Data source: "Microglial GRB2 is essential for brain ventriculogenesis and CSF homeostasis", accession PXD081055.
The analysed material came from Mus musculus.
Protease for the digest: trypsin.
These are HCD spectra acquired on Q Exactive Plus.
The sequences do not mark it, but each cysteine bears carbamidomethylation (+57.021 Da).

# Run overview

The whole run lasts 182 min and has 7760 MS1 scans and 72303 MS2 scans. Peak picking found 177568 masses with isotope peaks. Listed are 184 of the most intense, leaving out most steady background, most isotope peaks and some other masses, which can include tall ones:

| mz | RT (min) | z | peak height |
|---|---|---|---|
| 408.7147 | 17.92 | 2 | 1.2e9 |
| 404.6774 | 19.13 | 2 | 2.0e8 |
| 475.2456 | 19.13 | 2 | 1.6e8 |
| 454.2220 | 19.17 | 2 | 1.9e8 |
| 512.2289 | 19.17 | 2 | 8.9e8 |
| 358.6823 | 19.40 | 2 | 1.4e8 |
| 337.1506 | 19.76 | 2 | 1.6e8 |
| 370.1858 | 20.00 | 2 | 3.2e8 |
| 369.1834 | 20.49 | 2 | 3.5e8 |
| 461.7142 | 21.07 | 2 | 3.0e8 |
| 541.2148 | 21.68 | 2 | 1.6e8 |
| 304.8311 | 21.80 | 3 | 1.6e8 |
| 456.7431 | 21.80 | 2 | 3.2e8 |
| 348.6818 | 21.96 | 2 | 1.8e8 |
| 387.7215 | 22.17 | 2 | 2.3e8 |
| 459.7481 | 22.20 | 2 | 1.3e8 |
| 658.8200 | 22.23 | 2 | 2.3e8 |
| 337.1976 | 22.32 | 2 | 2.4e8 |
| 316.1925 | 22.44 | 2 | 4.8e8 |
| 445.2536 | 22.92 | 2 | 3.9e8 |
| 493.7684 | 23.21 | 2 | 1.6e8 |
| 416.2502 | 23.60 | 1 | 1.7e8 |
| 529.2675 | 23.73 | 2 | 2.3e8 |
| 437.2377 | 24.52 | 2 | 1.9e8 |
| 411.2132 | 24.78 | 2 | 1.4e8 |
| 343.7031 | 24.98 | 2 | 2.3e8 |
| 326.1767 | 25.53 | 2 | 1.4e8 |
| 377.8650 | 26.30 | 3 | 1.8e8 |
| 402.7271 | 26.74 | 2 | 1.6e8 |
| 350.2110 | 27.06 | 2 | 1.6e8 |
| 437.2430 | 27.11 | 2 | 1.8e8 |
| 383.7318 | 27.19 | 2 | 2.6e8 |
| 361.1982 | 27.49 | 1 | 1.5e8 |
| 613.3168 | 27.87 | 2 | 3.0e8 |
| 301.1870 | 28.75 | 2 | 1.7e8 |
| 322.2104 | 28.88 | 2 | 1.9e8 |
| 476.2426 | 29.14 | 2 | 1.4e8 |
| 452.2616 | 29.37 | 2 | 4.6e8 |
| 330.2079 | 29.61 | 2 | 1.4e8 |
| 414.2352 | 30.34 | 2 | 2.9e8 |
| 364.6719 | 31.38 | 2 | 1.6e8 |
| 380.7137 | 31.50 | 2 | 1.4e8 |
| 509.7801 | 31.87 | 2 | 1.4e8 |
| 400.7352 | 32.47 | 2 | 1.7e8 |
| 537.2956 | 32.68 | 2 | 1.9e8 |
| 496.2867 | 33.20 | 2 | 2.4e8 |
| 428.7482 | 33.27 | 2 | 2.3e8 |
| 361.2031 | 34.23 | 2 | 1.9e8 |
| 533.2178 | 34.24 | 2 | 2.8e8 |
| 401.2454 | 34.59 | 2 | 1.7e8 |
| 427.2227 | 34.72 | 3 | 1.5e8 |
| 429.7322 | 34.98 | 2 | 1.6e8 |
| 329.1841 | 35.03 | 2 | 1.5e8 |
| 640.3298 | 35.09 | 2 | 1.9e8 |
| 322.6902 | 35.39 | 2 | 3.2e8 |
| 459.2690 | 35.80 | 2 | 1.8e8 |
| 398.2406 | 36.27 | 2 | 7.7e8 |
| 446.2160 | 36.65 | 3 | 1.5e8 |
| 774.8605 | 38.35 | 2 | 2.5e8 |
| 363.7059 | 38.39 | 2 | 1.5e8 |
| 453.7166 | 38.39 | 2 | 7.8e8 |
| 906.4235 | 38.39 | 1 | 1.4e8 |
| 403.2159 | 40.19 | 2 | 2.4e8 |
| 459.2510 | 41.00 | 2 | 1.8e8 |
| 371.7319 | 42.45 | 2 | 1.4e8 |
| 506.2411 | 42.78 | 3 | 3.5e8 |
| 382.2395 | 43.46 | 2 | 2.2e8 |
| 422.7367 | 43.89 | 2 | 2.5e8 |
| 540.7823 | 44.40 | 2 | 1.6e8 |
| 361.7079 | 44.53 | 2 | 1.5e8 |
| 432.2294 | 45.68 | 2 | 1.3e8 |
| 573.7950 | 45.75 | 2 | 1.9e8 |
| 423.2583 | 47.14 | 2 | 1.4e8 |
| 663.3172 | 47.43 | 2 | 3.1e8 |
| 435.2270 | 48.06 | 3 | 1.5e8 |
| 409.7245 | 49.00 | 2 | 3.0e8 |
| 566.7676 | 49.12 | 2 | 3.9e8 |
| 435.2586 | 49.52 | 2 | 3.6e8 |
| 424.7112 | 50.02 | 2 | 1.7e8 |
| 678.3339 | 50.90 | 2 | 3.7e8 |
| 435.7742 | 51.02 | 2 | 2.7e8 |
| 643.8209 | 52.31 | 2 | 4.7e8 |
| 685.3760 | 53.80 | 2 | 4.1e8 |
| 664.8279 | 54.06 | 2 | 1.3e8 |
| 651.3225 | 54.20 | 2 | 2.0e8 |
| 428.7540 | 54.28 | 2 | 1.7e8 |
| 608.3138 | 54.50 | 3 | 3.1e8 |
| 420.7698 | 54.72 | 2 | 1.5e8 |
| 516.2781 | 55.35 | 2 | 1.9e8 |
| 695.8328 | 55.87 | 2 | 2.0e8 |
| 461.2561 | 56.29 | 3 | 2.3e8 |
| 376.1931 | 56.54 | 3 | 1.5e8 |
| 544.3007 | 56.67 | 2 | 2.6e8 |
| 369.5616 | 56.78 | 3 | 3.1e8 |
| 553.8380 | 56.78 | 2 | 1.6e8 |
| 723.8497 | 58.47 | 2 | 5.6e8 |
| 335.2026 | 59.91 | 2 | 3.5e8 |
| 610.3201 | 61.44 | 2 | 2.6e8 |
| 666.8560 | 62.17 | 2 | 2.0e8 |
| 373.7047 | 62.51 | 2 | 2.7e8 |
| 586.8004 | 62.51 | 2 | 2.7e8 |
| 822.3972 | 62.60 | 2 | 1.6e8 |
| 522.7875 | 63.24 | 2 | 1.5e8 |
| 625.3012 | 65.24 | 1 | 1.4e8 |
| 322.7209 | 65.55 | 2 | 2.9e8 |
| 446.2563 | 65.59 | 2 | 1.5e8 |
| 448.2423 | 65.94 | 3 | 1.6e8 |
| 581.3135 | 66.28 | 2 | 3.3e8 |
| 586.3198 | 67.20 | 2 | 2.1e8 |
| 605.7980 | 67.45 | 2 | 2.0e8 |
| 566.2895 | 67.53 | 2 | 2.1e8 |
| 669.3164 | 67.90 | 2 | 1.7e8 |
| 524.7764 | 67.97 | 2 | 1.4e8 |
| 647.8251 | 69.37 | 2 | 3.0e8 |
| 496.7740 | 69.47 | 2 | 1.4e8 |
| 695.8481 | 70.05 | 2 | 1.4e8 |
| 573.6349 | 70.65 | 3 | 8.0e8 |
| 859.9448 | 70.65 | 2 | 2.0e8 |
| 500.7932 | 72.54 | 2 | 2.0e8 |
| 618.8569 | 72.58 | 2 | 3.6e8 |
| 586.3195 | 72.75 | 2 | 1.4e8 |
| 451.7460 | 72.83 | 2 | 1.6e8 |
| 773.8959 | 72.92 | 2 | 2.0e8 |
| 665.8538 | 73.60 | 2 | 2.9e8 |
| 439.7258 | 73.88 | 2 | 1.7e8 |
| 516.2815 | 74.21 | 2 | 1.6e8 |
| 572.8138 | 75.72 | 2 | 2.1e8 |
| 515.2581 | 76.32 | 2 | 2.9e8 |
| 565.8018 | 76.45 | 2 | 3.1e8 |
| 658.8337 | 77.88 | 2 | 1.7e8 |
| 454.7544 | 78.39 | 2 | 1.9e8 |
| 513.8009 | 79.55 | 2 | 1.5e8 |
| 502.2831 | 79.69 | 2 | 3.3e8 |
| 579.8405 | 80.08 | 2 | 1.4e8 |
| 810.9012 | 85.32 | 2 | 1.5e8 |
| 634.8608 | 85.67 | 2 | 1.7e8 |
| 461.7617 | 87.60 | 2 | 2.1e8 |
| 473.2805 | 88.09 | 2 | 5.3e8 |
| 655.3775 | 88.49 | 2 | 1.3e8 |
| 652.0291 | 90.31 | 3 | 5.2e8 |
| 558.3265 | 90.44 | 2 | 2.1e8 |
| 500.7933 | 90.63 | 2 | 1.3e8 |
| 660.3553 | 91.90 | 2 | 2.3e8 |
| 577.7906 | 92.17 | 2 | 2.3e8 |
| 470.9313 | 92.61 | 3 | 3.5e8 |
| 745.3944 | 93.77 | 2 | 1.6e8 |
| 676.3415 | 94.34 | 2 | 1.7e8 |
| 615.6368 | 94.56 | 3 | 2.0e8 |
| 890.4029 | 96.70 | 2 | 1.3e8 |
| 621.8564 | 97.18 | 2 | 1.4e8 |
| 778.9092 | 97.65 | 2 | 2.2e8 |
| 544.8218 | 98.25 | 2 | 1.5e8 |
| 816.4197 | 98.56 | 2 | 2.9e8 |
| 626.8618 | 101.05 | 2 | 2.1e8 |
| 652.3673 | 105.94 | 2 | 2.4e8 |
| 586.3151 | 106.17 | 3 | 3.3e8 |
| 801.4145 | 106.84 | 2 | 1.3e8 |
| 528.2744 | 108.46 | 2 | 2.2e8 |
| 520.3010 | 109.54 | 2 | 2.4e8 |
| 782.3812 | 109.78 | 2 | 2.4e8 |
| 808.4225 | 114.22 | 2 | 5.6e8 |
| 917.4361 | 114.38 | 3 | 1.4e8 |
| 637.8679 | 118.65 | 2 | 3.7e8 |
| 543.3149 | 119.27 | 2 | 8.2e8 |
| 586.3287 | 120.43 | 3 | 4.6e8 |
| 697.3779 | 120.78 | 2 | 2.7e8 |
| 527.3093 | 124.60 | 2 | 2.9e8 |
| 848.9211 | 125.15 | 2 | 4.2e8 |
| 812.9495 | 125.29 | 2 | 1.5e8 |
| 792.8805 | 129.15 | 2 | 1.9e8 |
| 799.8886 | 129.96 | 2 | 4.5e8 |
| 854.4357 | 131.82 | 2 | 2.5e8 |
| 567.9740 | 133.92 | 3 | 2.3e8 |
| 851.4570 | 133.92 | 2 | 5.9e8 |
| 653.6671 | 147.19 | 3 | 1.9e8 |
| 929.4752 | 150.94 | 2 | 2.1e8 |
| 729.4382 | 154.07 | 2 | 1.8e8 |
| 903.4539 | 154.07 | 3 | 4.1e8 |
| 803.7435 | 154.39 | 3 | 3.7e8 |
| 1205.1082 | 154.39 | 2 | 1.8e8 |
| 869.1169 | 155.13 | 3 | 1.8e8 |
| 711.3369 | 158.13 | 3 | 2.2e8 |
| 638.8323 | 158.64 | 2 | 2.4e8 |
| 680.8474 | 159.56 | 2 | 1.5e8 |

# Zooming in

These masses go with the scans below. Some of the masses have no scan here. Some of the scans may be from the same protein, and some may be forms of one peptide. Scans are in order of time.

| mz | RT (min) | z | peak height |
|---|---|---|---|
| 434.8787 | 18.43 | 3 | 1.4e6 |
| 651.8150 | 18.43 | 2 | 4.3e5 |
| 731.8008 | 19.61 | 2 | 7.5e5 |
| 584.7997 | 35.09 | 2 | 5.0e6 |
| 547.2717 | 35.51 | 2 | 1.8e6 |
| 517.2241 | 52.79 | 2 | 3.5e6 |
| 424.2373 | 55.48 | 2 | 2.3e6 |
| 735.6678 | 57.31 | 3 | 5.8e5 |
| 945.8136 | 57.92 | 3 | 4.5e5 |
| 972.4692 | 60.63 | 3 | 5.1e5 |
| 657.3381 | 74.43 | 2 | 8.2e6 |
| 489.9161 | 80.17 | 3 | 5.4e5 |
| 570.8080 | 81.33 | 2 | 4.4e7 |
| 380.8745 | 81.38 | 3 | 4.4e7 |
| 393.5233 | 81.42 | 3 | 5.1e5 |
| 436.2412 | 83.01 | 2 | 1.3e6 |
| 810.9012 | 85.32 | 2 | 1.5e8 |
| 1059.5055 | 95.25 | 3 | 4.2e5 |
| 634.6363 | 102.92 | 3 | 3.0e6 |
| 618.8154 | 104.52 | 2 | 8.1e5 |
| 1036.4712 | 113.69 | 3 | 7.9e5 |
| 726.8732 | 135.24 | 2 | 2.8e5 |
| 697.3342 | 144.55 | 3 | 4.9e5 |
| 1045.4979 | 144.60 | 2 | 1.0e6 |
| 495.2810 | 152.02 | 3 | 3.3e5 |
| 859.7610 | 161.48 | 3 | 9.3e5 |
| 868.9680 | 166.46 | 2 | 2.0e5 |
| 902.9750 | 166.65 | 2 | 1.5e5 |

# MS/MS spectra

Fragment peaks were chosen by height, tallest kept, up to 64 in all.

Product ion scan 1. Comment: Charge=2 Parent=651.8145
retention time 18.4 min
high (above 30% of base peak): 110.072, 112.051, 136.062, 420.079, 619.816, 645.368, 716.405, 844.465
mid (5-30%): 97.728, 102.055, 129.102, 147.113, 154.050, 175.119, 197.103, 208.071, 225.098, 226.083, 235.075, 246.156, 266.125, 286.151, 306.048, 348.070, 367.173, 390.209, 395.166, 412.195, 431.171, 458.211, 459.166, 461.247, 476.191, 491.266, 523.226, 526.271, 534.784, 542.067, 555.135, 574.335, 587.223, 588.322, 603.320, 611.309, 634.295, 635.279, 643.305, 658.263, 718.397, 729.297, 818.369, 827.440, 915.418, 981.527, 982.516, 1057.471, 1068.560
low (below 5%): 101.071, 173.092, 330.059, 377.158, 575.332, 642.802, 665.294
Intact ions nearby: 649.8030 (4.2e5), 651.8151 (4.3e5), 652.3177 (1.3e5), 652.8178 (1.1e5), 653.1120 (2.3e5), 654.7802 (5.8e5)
Fragment assignments:
175.12 y1 +R
390.21 y3 +SQ
461.25 y4 +A
574.34 y5 +I
645.37 y6 +A
716.41 y7 +A
844.47 y8 +Q
981.53 y9 +H
491.27 y9^2
1068.56 y10 +S
534.78 y10^2
235.08 b2 +SM[+15.9949]
459.17 b4 +SH
587.22 b5 +Q
658.26 b6 +A
729.30 b7 +A
286.15 y2-NH3
827.44 y8-NH3
526.27 y10-NH3^2
395.17 b4-CH4SO
523.23 b5-CH4SO
431.17 a4
619.82 parent-CH4SO^2
642.80 parent-H2O^2
643.31 parent-NH3^2
197.10 int SH-CO
225.10 int SH
266.13 int HQ
101.07 imm. Q
110.07 imm. H
Peptide call: SM[+15.9949]SHQAAIASQR - 0.99
From: Vacuolar protein sorting-associated protein 26B (Vps26b, Q8C0E2)

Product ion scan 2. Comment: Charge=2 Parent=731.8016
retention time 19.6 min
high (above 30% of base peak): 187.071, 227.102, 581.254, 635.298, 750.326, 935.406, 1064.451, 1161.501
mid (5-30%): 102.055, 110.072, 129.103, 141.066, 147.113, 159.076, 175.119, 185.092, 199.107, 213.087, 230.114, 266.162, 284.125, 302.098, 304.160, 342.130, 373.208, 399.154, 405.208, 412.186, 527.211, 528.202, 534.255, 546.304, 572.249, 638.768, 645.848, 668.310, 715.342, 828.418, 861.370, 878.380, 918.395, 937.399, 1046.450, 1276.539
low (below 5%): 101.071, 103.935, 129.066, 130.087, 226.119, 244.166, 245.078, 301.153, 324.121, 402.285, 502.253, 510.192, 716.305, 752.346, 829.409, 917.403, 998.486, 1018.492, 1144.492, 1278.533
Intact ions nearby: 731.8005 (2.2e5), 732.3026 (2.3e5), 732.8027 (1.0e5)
Fragment assignments:
175.12 y1 +R
304.16 y2 +E
405.21 y3 +T
534.26 y4 +E
635.30 y5 +T
750.33 y6 +D
878.38 y7 +Q
935.41 y8 +G
1064.45 y9 +E
1161.50 y10 +P
581.25 y10^2
1276.54 y11 +D
638.77 y11^2
187.07 b2 +GE
302.10 b3 +D
399.15 b4 +P
917.40 y8-H2O
1046.45 y9-H2O
572.25 y10-H2O^2
159.08 a2
185.09 int DP-CO
199.11 int PE-CO
213.09 int DP
227.10 int PE
245.08 int ED
284.13 int PEG
324.12 int EDP-H2O
342.13 int EDP
412.19 int PEGQ
527.21 int PEGQD
101.07 imm. Q
102.06 imm. E
Peptide call: GEDPEGQDTETER - 0.99
From: Voltage-dependent calcium channel beta subunit-associated regulatory protein (Cbarp, Q66L44)

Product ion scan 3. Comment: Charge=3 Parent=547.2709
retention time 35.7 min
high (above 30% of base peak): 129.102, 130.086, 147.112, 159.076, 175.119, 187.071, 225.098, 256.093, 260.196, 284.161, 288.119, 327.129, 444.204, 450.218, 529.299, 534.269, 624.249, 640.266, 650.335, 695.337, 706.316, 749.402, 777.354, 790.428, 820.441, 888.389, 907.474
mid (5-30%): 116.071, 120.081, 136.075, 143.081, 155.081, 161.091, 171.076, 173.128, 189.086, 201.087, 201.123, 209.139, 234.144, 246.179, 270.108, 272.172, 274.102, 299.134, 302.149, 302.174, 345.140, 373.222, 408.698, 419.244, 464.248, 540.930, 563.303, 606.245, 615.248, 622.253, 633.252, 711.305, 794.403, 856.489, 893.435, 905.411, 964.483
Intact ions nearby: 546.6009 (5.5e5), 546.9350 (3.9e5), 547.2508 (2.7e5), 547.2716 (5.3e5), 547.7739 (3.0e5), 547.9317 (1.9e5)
Fragment assignments: no assignments
Peptide call: unidentified
Part of the spectrum fits: STQAGDDLMR/2 at m/z 547.25, with y1 175.12, b2 189.09, y3 419.24, y4 534.27, y6 706.32, y7 777.35, y8 905.41

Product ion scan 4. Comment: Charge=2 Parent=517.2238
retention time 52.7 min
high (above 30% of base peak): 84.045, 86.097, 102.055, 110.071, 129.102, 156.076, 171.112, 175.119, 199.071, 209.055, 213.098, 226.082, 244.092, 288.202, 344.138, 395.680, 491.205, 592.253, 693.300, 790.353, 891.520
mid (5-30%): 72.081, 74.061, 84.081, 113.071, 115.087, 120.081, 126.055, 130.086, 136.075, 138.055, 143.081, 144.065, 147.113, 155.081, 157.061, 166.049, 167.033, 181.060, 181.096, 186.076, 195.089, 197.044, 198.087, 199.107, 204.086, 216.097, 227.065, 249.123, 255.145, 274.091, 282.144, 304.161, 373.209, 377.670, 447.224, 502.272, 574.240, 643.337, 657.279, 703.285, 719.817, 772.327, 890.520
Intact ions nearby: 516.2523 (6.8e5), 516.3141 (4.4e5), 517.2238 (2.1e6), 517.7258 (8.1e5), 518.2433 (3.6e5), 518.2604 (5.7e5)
Fragment assignments:
156.08 y1 +H
213.10 y2 +G
344.14 y3 +M
491.21 y4 +F
592.25 y5 +T
693.30 y6 +T
790.35 y7 +P
395.68 y7^2
244.09 b2 +EN
195.09 y2-H2O
574.24 y5-H2O
226.08 b2-H2O
227.07 b2-NH3
102.06 a1
216.10 a2
171.11 int PT-CO
181.10 int PT-H2O
199.11 int PT
249.12 int TF
447.22 int PTTF
74.06 imm. T
84.05 imm. E-H2O
110.07 imm. H
120.08 imm. F
Peptide call: ENPTTFMGH - 0.99
From: Albumin (Alb, P07724)

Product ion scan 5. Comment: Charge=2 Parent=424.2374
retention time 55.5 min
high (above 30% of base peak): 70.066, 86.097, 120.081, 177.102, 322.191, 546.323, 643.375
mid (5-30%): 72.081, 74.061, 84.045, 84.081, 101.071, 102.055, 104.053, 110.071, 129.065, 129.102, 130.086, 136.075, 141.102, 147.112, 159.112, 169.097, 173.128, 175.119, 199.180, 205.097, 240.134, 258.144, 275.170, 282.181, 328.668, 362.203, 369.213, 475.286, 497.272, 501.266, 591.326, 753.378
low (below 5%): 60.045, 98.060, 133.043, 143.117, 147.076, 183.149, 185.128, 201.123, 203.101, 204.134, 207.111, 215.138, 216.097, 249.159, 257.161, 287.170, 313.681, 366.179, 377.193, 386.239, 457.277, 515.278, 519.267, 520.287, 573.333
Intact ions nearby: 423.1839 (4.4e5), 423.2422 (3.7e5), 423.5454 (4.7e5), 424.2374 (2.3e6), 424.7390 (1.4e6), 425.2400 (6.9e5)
Fragment assignments:
147.11 y1 +K
275.17 y2 +Q
362.20 y3 +S
475.29 y4 +L
546.32 y5 +A
643.38 y6 +P
322.19 y6^2
205.10 b2 +GF
129.10 y1-H2O
130.09 y1-NH3
257.16 y2-H2O
258.14 y2-NH3
457.28 y4-H2O
313.68 y6-NH3^2
177.10 a2
141.10 int PA-CO
169.10 int PA
173.13 int LS-CO
185.13 int AL
201.12 int LS
216.10 int SQ
282.18 int PAL
369.21 int PALS
497.27 int PALSQ
60.05 imm. S
70.07 imm. P
84.05 imm. Q-NH3
84.08 imm. K-NH3
86.10 imm. L/I
101.07 imm. Q
120.08 imm. F
Peptide call: GFPALSQK - 0.99
From: Numb-like protein (Numbl, O08919) (or a close relative)

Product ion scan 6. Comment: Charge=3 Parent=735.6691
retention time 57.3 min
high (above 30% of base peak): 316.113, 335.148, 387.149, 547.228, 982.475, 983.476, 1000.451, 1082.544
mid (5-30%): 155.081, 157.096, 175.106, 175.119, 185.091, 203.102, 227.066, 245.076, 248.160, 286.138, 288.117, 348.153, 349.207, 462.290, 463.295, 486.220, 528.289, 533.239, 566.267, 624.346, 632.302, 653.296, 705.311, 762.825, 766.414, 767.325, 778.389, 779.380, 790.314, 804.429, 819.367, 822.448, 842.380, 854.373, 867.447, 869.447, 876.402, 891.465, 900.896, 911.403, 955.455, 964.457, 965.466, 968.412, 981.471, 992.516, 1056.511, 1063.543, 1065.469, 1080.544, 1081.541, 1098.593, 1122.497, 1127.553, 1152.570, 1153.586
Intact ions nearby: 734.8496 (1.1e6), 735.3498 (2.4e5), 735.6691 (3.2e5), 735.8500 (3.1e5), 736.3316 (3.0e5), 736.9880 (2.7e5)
Fragment assignments:
175.12 y1 +R
335.15 y2 +C
547.23 y4 +PD
790.31 y6 +QD
1000.45 y8 +PI
705.31 y12^2
762.83 y13^2 +D
819.37 y14^2 +L
900.90 y15^2 +Y
203.10 b2 +TT
387.15 y6-NH3^2
185.09 b2-H2O
286.14 b3-H2O
175.11 a2
Peptide call: TTTTYLDNGTHPIQDPDCR - 0.99
From: Voltage-dependent calcium channel beta subunit-associated regulatory protein (Cbarp, Q66L44)

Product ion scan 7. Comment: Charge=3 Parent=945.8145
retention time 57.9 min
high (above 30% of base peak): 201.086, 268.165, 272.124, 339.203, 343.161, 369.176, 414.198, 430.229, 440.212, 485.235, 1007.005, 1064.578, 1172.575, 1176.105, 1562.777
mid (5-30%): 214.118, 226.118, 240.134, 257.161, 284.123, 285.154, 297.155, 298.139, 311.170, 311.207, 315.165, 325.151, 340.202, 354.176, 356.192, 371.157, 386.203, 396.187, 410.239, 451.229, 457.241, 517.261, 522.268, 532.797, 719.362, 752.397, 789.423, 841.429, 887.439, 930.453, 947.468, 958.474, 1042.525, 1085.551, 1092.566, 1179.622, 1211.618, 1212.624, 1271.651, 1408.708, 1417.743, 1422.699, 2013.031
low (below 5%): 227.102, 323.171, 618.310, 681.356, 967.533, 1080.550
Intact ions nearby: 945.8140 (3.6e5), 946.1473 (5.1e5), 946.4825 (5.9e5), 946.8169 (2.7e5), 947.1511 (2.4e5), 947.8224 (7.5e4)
Fragment assignments:
430.23 y4
517.26 y5 +S
618.31 y6 +T
719.36 y7 +T
887.44 y9 +PA
1085.55 y11 +PT
1172.58 y12 +S
1271.65 y13 +V
1408.71 y14 +H
1562.78 y16 +PG
958.47 y20^2
1007.01 y21^2 +P
1042.53 y22^2 +A
1176.11 y25^2 +PAV
1211.62 y26^2 +A
201.09 b2 +AE
272.12 b3 +A
343.16 b4 +A
414.20 b5 +A
485.24 b6 +A
752.40 b9 +PAV
315.17 y3-H2O
325.15 b4-H2O
396.19 b5-H2O
386.20 a5
457.24 a6
214.12 int AAA
226.12 int QP
240.13 int AAP
268.17 int PAV
284.12 int PGE
285.15 int AAAA
297.16 int PAQ
311.17 int AAAP
323.17 int APGP
339.20 int APAV
354.18 int GPAQ
371.16 int SPGE
451.23 int PGPAQ
Peptide call: AEAAAAPAVAPGPAQPGHVSPTPATTSPGEK - 0.99
From: Numb-like protein (Numbl, O08919)

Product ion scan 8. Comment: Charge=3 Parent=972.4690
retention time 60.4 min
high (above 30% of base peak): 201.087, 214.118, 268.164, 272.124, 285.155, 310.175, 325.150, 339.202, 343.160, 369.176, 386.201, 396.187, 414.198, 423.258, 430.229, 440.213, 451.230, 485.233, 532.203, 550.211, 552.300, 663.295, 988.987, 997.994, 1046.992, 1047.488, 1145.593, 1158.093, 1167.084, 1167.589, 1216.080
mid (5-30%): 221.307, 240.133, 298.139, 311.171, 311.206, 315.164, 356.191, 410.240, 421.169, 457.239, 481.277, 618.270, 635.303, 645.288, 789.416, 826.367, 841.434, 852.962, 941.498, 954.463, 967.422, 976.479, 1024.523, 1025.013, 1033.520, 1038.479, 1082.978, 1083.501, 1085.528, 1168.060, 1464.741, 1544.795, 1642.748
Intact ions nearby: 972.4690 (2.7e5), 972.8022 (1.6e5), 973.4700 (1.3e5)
Fragment assignments:
430.23 y4
1642.75 y16
1046.99 y21^2
1216.08 y25^2
201.09 b2 +AE
272.12 b3 +A
343.16 b4 +A
414.20 b5 +A
485.23 b6 +A
1145.59 b14
315.16 y3-H2O
997.99 y21-H3PO4^2
1038.48 y21-NH3^2
1033.52 y22-H3PO4^2
1167.08 y25-H3PO4^2
325.15 b4-H2O
396.19 b5-H2O
386.20 a5
457.24 a6
214.12 int AAA
240.13 int AAP
268.16 int PAV
285.16 int AAAA
311.17 int AAAP
339.20 int APAV
451.23 int PGPAQ
1047.49 y21^2 13C
1167.59 y25-H3PO4^2 13C
Peptide call: AEAAAAPAVAPGPAQPGHVS[+79.9663]PTPATTSPGEK - 0.45; AEAAAAPAVAPGPAQPGHVSPTPATTS[+79.9663]PGEK - 0.25; AEAAAAPAVAPGPAQPGHVSPTPAT[+79.9663]TSPGEK - 0.10; AEAAAAPAVAPGPAQPGHVSPTPATT[+79.9663]SPGEK - 0.05
From: Numb-like protein (Numbl, O08919)

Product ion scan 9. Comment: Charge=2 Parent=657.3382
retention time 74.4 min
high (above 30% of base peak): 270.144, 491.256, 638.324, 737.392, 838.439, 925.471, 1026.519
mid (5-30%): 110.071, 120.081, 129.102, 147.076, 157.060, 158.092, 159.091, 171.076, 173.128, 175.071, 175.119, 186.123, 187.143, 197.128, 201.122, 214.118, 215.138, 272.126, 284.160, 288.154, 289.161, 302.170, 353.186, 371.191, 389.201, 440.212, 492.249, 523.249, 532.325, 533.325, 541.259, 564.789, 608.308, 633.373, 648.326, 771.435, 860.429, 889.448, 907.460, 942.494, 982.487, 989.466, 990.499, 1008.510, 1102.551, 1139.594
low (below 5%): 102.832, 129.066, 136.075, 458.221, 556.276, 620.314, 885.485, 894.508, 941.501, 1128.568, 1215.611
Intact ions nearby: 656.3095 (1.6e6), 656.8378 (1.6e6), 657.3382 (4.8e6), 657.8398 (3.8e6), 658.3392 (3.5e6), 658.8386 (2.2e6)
Fragment assignments:
175.12 y1 +R
289.16 y3 +GG
491.26 y5 +TT
638.32 y6 +F
737.39 y7 +V
838.44 y8 +T
925.47 y9 +S
1026.52 y10 +T
1139.59 y11 +L
175.07 b2 +SS
288.15 b3 +L
389.20 b4 +T
158.09 y1-NH3
620.31 y6-H2O
907.46 y9-H2O
1008.51 y10-H2O
157.06 b2-H2O
270.14 b3-H2O
371.19 b4-H2O
458.22 b5-H2O
147.08 a2
648.33 parent-H2O^2
173.13 int SL-CO
187.14 int LT-CO
197.13 int LT-H2O
201.12 int SL
215.14 int LT
284.16 int SLT-H2O
302.17 int SLT
120.08 imm. F
Peptide call: SSLTSTVFTTGGR - 0.99
From: Tenascin-R (Tnr, Q8BYI9)

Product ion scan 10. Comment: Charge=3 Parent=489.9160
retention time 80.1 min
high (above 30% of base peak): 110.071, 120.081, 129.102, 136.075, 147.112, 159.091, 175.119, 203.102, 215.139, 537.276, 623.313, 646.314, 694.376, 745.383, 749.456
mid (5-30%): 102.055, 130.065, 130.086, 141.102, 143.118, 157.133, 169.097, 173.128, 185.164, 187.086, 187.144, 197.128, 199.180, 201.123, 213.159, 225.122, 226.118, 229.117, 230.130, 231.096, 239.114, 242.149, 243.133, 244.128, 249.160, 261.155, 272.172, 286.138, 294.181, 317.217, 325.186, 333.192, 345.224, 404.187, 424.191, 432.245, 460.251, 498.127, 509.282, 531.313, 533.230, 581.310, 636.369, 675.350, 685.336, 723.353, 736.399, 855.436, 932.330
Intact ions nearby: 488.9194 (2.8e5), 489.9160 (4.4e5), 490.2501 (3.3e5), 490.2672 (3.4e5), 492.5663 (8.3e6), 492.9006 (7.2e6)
Fragment assignments:
175.12 y1 +R
404.19 y3 +ND
533.23 y4 +E
646.31 y5 +L
745.38 y6 +V
239.11 b2 +HT
424.19 b4 +GQ
537.28 b5 +I
723.35 b6 +W
509.28 a5
102.06 imm. E
110.07 imm. H
159.09 imm. W
Peptide call: HTGQIWVLENDR - 0.99
From: Protein kinase C-binding protein NELL2 (Nell2, Q61220)

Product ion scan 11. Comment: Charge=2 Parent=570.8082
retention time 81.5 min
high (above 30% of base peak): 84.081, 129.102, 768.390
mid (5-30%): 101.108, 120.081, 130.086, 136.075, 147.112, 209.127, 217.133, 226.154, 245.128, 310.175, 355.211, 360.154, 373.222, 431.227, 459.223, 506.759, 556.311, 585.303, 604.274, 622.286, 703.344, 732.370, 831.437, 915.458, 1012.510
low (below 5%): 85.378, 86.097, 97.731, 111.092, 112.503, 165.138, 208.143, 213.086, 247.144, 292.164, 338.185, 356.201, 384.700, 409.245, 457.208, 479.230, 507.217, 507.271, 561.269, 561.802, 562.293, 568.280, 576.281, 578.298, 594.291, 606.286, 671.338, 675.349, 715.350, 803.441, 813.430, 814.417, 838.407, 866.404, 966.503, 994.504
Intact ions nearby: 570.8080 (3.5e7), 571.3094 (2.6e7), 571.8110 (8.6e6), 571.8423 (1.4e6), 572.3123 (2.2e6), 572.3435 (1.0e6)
Fragment assignments:
147.11 y1 +K
310.18 y2 +Y
409.25 y3 +V
556.31 y4 +F
671.34 y5 +D
768.39 y6 +P
384.70 y6^2
915.46 y7 +F
1012.51 y8 +P
506.76 y8^2
226.15 b2 +KP
373.22 b3 +F
585.30 b5 +PD
732.37 b6 +F
831.44 b7 +V
994.50 b8 +Y
129.10 y1-H2O
130.09 y1-NH3
292.16 y2-H2O
208.14 b2-H2O
209.13 b2-NH3
355.21 b3-H2O
568.28 b5-NH3
715.35 b6-NH3
813.43 b7-H2O
814.42 b7-NH3
101.11 a1
803.44 a7
966.50 a8
561.80 parent-H2O^2
562.29 parent-NH3^2
213.09 int PD
217.13 int PF-CO
245.13 int PF
247.14 int FV
360.15 int FPD
457.21 int PFPD
459.22 int PDFV
604.27 int PFPDF
622.29 int PDFVY
703.34 int PFPDFV
84.08 imm. K-NH3
120.08 imm. F
136.08 imm. Y
Peptide call: KPFPDFVYK - 0.99
From: Dihydropyrimidinase-related protein 2 (Dpysl2, O08553)

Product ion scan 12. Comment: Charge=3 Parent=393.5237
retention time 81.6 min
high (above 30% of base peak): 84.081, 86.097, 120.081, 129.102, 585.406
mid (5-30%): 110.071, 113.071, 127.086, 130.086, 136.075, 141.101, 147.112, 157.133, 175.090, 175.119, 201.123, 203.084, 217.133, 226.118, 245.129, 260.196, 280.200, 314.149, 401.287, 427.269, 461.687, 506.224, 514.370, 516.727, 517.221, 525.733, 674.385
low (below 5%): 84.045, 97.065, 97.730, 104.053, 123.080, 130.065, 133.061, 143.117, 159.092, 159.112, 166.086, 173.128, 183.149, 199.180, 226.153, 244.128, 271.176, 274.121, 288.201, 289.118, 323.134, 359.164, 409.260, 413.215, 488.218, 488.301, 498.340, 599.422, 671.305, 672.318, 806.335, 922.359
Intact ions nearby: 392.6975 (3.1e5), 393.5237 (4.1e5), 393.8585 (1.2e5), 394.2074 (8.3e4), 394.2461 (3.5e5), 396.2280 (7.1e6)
Fragment assignments: no assignments
Peptide call: unidentified

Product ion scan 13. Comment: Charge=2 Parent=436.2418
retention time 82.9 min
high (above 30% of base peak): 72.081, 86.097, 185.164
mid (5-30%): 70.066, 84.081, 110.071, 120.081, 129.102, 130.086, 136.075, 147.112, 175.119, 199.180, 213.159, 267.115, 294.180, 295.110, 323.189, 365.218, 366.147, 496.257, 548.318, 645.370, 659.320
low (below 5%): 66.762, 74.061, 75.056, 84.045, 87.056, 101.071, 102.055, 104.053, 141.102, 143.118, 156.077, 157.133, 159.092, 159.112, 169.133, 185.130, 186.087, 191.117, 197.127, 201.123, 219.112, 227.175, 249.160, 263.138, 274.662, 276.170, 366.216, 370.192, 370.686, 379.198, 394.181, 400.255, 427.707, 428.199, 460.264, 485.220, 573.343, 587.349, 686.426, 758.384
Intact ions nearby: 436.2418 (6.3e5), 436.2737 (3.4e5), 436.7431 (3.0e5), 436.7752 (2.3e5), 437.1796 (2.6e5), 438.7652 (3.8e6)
Fragment assignments:
147.11 y1 +K
294.18 y2 +F
365.22 y3 +A
496.26 y4 +M
659.32 y5 +Y
758.38 y6 +V
213.16 b2 +LV
129.10 y1-H2O
130.09 y1-NH3
276.17 y2-H2O
185.16 a2
191.12 int AF-CO
219.11 int AF
263.14 int VY
267.12 int YM-CO
295.11 int YM
366.15 int YMA
394.18 int VYM
72.08 imm. V
84.08 imm. K-NH3
86.10 imm. L/I
104.05 imm. M
120.08 imm. F
136.08 imm. Y
Peptide call: LVYMAFK - 0.99
From: Dihydropyrimidinase-related protein 2 (Dpysl2, O08553)

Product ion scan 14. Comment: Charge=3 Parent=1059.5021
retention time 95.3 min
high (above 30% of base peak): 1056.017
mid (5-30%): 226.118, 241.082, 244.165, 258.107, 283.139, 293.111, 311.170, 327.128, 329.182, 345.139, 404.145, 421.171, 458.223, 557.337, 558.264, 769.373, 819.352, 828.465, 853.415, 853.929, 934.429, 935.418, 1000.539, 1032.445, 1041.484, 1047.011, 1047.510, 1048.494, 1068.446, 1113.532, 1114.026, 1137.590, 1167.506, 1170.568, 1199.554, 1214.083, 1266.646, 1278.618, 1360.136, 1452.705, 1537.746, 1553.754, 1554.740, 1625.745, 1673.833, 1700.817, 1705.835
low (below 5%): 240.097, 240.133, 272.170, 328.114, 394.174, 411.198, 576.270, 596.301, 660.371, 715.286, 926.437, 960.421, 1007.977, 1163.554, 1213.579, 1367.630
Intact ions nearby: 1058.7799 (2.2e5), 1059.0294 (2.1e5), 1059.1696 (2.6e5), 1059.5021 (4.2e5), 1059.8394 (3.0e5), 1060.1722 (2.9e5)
Fragment assignments:
244.17 y2 +PK
557.34 y5 +ANK
1000.54 y9
1137.59 y10 +H
1266.65 y11 +E
1452.71 y12 +W
1553.75 y13 +T
1700.82 y14 +F
1056.02 y18^2
1113.53 y19^2 +D
1213.58 y21^2 +SI
329.18 b3 +LSQ
458.22 b4 +E
1047.01 y18-H2O^2
1047.51 y18-NH3^2
311.17 b3-H2O
819.35 b7-H2O
240.10 int QE-H2O
258.11 int QE
283.14 int PGQ
293.11 int EY
327.13 int SQE-H2O
345.14 int SQE
411.20 int PGQQ
421.17 int QEY
558.26 int PGQQF
1114.03 y19^2 13C
1214.08 y21^2 13C
Peptide call: LSQEYESIDPGQQFTWEHSNLEANKPK as its M+1 isotope - 0.50; LSQEYESIDPGQ[+0.9840]QFTWEHSNLEANKPK - 0.05; LSQEYESIDPGQQ[+0.9840]FTWEHSNLEANKPK - 0.05
From: Receptor-type tyrosine-protein phosphatase S (Ptprs, B0V2N1), if the peptide is right

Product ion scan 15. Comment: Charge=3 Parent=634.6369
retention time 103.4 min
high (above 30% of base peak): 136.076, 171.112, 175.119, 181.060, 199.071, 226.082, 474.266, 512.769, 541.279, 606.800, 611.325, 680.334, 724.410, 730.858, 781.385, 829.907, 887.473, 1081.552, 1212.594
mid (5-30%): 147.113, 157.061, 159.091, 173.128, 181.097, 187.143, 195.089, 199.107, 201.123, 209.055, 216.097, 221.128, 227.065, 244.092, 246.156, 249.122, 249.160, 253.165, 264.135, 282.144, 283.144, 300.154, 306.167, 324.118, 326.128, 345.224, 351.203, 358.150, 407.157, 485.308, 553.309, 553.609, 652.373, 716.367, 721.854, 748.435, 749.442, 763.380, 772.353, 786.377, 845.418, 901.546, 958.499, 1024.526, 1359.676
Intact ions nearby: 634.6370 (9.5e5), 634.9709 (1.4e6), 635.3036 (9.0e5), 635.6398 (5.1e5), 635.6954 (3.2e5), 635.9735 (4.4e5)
Against scan 4, this peptide measures about 868.46 Da heavier. Recurring here: scan 4's b2. Moved by the same mass, divided by the ion's charge: scan 4's y1 to 1024.53 (y8 here), y2 to 1081.55 (y9 here), y3 to 1212.59 (y10 here), y7^2 to 829.91 (y14^2 here).
Fragment assignments:
175.12 y1 +R
246.16 y2 +A
345.22 y3 +V
474.27 y4 +E
611.33 y5 +H
306.17 y5^2
724.41 y6 +L
887.47 y7 +Y
1024.53 y8 +H
512.77 y8^2
1081.55 y9 +G
541.28 y9^2
1212.59 y10 +M
606.80 y10^2
680.33 y11^2 +F
730.86 y12^2 +T
781.39 y13^2 +T
829.91 y14^2 +P
553.61 y14^3
244.09 b2 +EN
721.85 y12-H2O^2
226.08 b2-H2O
227.07 b2-NH3
324.12 b3-NH3
216.10 a2
171.11 int VA
181.10 int PT-H2O
195.09 int GH
199.11 int PT
221.13 int TF-CO
249.12 int TF
282.14 int PTT-H2O
300.15 int PTT
326.13 int MGH
358.15 int GHY
136.08 imm. Y
Peptide call: ENPTTFMGHYLHEVAR - 0.99
From: Albumin (Alb, P07724)

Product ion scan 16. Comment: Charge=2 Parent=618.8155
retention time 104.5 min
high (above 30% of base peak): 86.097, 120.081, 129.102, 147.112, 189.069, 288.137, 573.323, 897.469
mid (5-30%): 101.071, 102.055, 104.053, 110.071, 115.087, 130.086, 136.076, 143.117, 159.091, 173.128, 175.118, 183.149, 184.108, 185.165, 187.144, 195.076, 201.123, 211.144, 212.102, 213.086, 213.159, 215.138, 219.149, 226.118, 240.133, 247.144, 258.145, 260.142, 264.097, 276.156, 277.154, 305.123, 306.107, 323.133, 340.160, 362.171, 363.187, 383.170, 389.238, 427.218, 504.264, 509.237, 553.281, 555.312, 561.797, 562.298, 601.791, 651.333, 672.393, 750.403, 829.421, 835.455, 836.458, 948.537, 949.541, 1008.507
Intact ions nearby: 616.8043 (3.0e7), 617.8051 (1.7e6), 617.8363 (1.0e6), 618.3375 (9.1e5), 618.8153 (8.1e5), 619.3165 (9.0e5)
Fragment assignments:
147.11 y1 +K
276.16 y2 +E
389.24 y3 +I
504.26 y4 +D
651.33 y5 +F
750.40 y6 +V
897.47 y7 +F
561.80 y9^2 +PQ
212.10 b2 +NP
340.16 b3 +Q
129.10 y1-H2O
130.09 y1-NH3
258.15 y2-H2O
1008.51 y8-NH3
553.28 y9-NH3^2
195.08 b2-NH3
323.13 b3-NH3
184.11 a2
362.17 int VFD
509.24 int FVFD
86.10 imm. L/I
101.07 imm. Q
102.06 imm. E
120.08 imm. F
562.30 y9^2 13C
Peptide call: NPQFVFDIEK - 0.99
From: Plexin-D1 (Plxnd1, Q3UH93)

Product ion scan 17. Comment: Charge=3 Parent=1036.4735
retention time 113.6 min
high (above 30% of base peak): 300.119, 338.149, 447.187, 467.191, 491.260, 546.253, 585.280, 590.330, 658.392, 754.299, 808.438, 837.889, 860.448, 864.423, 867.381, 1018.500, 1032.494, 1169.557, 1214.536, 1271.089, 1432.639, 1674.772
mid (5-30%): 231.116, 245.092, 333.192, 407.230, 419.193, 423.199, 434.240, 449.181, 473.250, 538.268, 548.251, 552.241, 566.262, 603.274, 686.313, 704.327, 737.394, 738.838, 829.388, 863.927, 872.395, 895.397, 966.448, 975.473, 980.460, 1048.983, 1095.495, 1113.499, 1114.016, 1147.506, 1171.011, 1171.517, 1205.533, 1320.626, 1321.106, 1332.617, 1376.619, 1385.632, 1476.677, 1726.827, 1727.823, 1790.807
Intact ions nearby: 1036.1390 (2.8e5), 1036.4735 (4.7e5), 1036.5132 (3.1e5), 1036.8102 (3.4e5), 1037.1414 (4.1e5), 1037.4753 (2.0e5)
Fragment assignments:
658.39 y5
860.45 y7 +SD
975.47 y8 +D
1032.49 y9 +G
1169.56 y10 +H
585.28 y10^2
1332.62 y11 +Y
1674.77 b15
Peptide call: FWEVISDEQGIDPTGTYHGDSDLQLER - 0.40

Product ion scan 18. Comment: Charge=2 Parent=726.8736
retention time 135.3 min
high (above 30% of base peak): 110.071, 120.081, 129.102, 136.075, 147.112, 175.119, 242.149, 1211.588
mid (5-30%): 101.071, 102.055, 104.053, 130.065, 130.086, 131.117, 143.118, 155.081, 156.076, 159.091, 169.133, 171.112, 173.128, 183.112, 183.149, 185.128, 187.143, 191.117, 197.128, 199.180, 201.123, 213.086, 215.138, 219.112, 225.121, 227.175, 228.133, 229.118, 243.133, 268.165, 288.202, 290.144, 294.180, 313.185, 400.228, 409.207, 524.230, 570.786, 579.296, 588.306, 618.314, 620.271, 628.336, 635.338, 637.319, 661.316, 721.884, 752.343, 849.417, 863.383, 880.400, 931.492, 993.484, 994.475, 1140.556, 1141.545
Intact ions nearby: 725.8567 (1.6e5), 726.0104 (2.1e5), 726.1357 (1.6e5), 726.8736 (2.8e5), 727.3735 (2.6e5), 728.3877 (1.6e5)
Fragment assignments:
147.11 y1 +K
294.18 y2 +F
409.21 y3 +D
524.23 y4 +D
637.32 y5 +L
752.34 y6 +D
880.40 y7 +Q
993.48 y8 +L
1140.56 y9 +F
570.79 y9^2
1211.59 y10 +A
242.15 b2 +LQ
313.19 b3 +A
129.10 y1-H2O
130.09 y1-NH3
863.38 y7-NH3
661.32 y11-H2O^2
225.12 b2-NH3
1141.55 b10-H2O
101.07 imm. Q
120.08 imm. F
Peptide call: LQAFLQDLDDFK - 0.99
From: Spectrin beta chain, erythrocytic (Sptb, P15508)

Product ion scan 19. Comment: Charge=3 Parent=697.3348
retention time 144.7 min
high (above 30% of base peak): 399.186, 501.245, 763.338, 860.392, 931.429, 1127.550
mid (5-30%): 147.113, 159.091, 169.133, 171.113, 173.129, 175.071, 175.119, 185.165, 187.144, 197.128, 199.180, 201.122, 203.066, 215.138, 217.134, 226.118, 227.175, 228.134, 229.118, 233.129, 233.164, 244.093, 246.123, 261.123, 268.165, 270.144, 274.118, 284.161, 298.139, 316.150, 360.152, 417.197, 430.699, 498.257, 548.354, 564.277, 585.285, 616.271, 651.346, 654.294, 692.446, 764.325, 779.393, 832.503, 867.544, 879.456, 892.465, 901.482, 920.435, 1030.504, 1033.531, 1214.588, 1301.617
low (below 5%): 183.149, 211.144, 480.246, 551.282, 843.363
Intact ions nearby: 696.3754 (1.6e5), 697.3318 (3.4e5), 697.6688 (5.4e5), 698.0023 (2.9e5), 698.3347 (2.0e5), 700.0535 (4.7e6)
Fragment assignments:
175.12 y1 +R
501.25 y3 +YY
616.27 y4 +D
763.34 y5 +F
860.39 y6 +P
430.70 y6^2
931.43 y7 +A
1030.50 y8 +V
1127.55 y9 +P
564.28 y9^2
1214.59 y10 +S
1301.62 y11 +S
203.07 b2 +DS
316.15 b3 +L
417.20 b4 +T
843.36 y6-NH3
298.14 b3-H2O
399.19 b4-H2O
498.26 b5-H2O
585.29 b6-H2O
175.07 a2
169.13 int PV-CO
171.11 int VA
173.13 int SL-CO
187.14 int LT-CO
197.13 int PV
201.12 int SL
215.14 int LT
246.12 int SW-CO
268.17 int PVA
274.12 int SW
284.16 int SPV
360.15 int PFD
159.09 imm. W
Peptide call: DSLTVSWSSPVAPFDYYR - 0.99
From: Tenascin-R (Tnr, Q8BYI9)

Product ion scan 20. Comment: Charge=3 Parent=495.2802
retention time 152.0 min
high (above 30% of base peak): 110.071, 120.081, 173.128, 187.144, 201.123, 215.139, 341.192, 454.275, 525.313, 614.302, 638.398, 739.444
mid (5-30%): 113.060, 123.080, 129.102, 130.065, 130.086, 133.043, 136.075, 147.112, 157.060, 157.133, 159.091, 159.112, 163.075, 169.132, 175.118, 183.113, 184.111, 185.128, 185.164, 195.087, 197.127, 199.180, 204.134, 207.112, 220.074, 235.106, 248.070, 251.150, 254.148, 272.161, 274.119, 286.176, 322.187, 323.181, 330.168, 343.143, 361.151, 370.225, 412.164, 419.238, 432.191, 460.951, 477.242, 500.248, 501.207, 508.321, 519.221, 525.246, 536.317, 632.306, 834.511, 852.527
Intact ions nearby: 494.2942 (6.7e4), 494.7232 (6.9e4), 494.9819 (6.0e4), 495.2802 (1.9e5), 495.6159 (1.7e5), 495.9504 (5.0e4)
Fragment assignments:
147.11 y1 +K
204.13 y2 +G
341.19 y3 +H
454.28 y4 +L
525.31 y5 +A
638.40 y6 +I
739.44 y7 +T
370.23 y7^2
852.53 y8 +L
248.07 b2 +CS
361.15 b3 +L
432.19 b4 +A
519.22 b5 +S
632.31 b6 +L
129.10 y1-H2O
130.09 y1-NH3
323.18 y3-H2O
834.51 y8-H2O
343.14 b3-H2O
501.21 b5-H2O
614.30 b6-H2O
133.04 a1
220.07 a2
157.13 int LA-CO
173.13 int SL-CO
183.11 int SL-H2O
185.13 int LA
187.14 int LT-CO
195.09 int HG
197.13 int LT-H2O
201.12 int SL
215.14 int LT
251.15 int LH
254.15 int SLA-H2O
272.16 int SLA
286.18 int TIA
322.19 int ALH
110.07 imm. H
Peptide call: CSLASLLTIALHGK - 0.99
From: Plexin-D1 (Plxnd1, Q3UH93)

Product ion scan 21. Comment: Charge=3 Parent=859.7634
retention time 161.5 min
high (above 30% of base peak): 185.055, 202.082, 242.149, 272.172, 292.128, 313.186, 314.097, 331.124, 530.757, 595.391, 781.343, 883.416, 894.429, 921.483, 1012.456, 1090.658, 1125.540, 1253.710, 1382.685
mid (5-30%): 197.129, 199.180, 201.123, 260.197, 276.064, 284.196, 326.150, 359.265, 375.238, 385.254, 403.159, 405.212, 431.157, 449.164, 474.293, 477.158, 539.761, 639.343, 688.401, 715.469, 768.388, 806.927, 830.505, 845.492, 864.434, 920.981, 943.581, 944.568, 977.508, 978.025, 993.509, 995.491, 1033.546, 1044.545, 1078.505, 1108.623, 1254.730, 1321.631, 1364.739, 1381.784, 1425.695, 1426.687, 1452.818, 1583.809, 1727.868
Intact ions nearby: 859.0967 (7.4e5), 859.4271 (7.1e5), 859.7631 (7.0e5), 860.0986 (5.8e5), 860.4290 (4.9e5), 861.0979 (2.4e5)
Fragment assignments:
375.24 y3 +TVR
639.34 y5 +TY
768.39 y6 +E
883.42 y7 +D
1012.46 y8 +E
1125.54 y9 +L
1382.69 y12 +GSL
781.34 b7
894.43 b8 +L
995.49 b9 +T
1078.51 b10-H2O
539.76 b10-H2O^2
1321.63 b13-H2O
Peptide call: HNVDDSLLTTVGSLLEDETYTVR - 0.90
From: Receptor-type tyrosine-protein phosphatase S (Ptprs, B0V2N1)

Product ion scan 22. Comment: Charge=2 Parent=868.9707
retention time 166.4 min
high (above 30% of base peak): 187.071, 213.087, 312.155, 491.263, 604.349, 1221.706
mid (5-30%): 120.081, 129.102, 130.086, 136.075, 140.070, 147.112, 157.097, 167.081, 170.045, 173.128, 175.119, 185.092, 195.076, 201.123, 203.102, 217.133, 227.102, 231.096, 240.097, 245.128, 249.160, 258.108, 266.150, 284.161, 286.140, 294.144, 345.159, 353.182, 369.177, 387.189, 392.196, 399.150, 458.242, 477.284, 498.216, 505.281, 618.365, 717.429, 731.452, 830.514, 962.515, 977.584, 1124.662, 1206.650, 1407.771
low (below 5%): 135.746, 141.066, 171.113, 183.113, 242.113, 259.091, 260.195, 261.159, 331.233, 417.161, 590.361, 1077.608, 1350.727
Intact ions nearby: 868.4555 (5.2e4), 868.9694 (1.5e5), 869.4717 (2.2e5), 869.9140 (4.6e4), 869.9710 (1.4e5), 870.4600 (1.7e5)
Fragment assignments:
147.11 y1 +K
260.20 y2 +I
331.23 y3 +A
491.26 y4 +C
604.35 y5 +L
717.43 y6 +L
830.51 y7 +L
977.58 y8 +F
1124.66 y9 +F
1221.71 y10 +P
1350.73 y11 +E
1407.77 y12 +G
231.10 b2 +ET
387.19 b4 +VG
129.10 y1-H2O
130.09 y1-NH3
213.09 b2-H2O
312.16 b3-H2O
369.18 b4-H2O
498.22 b5-H2O
203.10 a2
157.10 int VG
173.13 int TV-CO
183.11 int TV-H2O
187.07 int GE
201.12 int TV
217.13 int PF-CO
227.10 int EP
245.13 int PF
261.16 int FL
286.14 int VGE
345.16 int LCA
392.20 int PFF
458.24 int LLCA
505.28 int PFFL
618.37 int PFFLL
731.45 int PFFLLL
120.08 imm. F
Peptide call: ETVGEPFFLLLCAIK - 0.99
From: Plexin-D1 (Plxnd1, Q3UH93)

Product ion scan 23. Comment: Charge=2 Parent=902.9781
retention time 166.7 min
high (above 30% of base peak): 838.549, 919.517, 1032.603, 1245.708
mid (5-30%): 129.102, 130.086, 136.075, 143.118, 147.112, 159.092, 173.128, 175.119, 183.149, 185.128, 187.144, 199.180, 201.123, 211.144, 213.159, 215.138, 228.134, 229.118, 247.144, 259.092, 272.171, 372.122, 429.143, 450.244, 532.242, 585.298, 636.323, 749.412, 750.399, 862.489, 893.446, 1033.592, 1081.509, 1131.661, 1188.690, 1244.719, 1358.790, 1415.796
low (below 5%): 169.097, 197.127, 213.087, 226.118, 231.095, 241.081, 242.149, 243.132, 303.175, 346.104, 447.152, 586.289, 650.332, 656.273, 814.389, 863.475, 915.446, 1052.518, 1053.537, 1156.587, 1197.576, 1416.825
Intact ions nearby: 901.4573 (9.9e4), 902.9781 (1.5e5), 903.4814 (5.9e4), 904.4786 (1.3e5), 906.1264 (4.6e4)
Fragment assignments:
175.12 y1 +R
303.18 y2 +Q
450.24 y3 +F
636.32 y4 +W
749.41 y5 +L
862.49 y6 +L
919.52 y7 +G
1032.60 y8 +L
1131.66 y9 +V
1188.69 y10 +G
1245.71 y11 +G
1358.79 y12 +I
1415.80 y13 +G
259.09 b2 +EE
447.15 b4 +MG
241.08 b2-H2O
372.12 b3-H2O
429.14 b4-H2O
656.27 b7-H2O
231.10 a2
213.16 int VL
228.13 int GIG
159.09 imm. W
Peptide call: EEMGIGGVLGLLWFQR - 0.99
From: ATP-citrate synthase (Acly, Q91V92)

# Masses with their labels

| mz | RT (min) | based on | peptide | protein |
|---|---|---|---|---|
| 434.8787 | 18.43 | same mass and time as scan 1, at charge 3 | SM[+15.9949]SHQAAIASQR | Vps26b |
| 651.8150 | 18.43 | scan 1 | SM[+15.9949]SHQAAIASQR | Vps26b |
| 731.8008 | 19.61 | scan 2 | GEDPEGQDTETER | Cbarp |
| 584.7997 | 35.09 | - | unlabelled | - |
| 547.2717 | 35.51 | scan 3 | unlabelled | - |
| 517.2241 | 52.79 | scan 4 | ENPTTFMGH | Alb |
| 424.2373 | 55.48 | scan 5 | GFPALSQK | Numbl (or a close relative) |
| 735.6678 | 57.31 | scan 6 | TTTTYLDNGTHPIQDPDCR | Cbarp |
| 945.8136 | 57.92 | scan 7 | AEAAAAPAVAPGPAQPGHVSPTPATTSPGEK | Numbl |
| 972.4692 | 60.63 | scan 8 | AEAAAAPAVAPGPAQPGHVS[+79.9663]PTPATTSPGEK (site uncertain) | Numbl |
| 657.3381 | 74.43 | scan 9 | SSLTSTVFTTGGR | Tnr |
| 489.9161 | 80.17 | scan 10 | HTGQIWVLENDR | Nell2 |
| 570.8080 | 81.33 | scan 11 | KPFPDFVYK | Dpysl2 |
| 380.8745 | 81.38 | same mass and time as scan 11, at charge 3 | KPFPDFVYK | Dpysl2 |
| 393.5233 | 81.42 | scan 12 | unlabelled | - |
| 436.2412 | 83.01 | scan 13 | LVYMAFK | Dpysl2 |
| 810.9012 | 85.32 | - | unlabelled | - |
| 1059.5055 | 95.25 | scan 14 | LSQEYESIDPGQQFTWEHSNLEANKPK as its M+1 isotope (uncertain) | Ptprs, if the peptide is right |
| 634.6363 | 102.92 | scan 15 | ENPTTFMGHYLHEVAR | Alb |
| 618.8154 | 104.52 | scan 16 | NPQFVFDIEK | Plxnd1 |
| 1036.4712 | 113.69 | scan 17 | FWEVISDEQGIDPTGTYHGDSDLQLER (only a guess) | - |
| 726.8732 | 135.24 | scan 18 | LQAFLQDLDDFK | Sptb |
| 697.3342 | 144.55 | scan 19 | DSLTVSWSSPVAPFDYYR | Tnr |
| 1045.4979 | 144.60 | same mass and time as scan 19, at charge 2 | DSLTVSWSSPVAPFDYYR | Tnr |
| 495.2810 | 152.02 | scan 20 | CSLASLLTIALHGK | Plxnd1 |
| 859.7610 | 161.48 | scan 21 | HNVDDSLLTTVGSLLEDETYTVR | Ptprs |
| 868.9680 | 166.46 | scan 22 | ETVGEPFFLLLCAIK | Plxnd1 |
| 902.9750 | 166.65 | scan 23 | EEMGIGGVLGLLWFQR | Acly |

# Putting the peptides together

- Scans 2 and 6: 2 peptides of Voltage-dependent calcium channel beta subunit-associated regulatory protein (Cbarp, Q66L44). These scans cover residues 86-117 of its 698 residues.
- Scans 4 and 15: 2 peptides of Albumin (Alb, P07724). These scans cover residues 153-168 of its 608 residues.
- Scans 5, 7 and 8: 2 peptides of Numb-like protein (Numbl, O08919). These scans cover residues 244-274 and 308-315 of its 604 residues. 1 of the peptides could also come from a close relative.
- Scans 9 and 19: 2 peptides of Tenascin-R (Tnr, Q8BYI9). These scans cover residues 878-895 and 1118-1130 of its 1358 residues.
- Scans 11 and 13: 2 peptides of Dihydropyrimidinase-related protein 2 (Dpysl2, O08553). These scans cover residues 165-171 and 472-480 of its 572 residues.
- Scans 16, 20 and 22: 3 peptides of Plexin-D1 (Plxnd1, Q3UH93). These scans cover residues 1442-1455, 1508-1522 and 1778-1787 of its 1925 residues.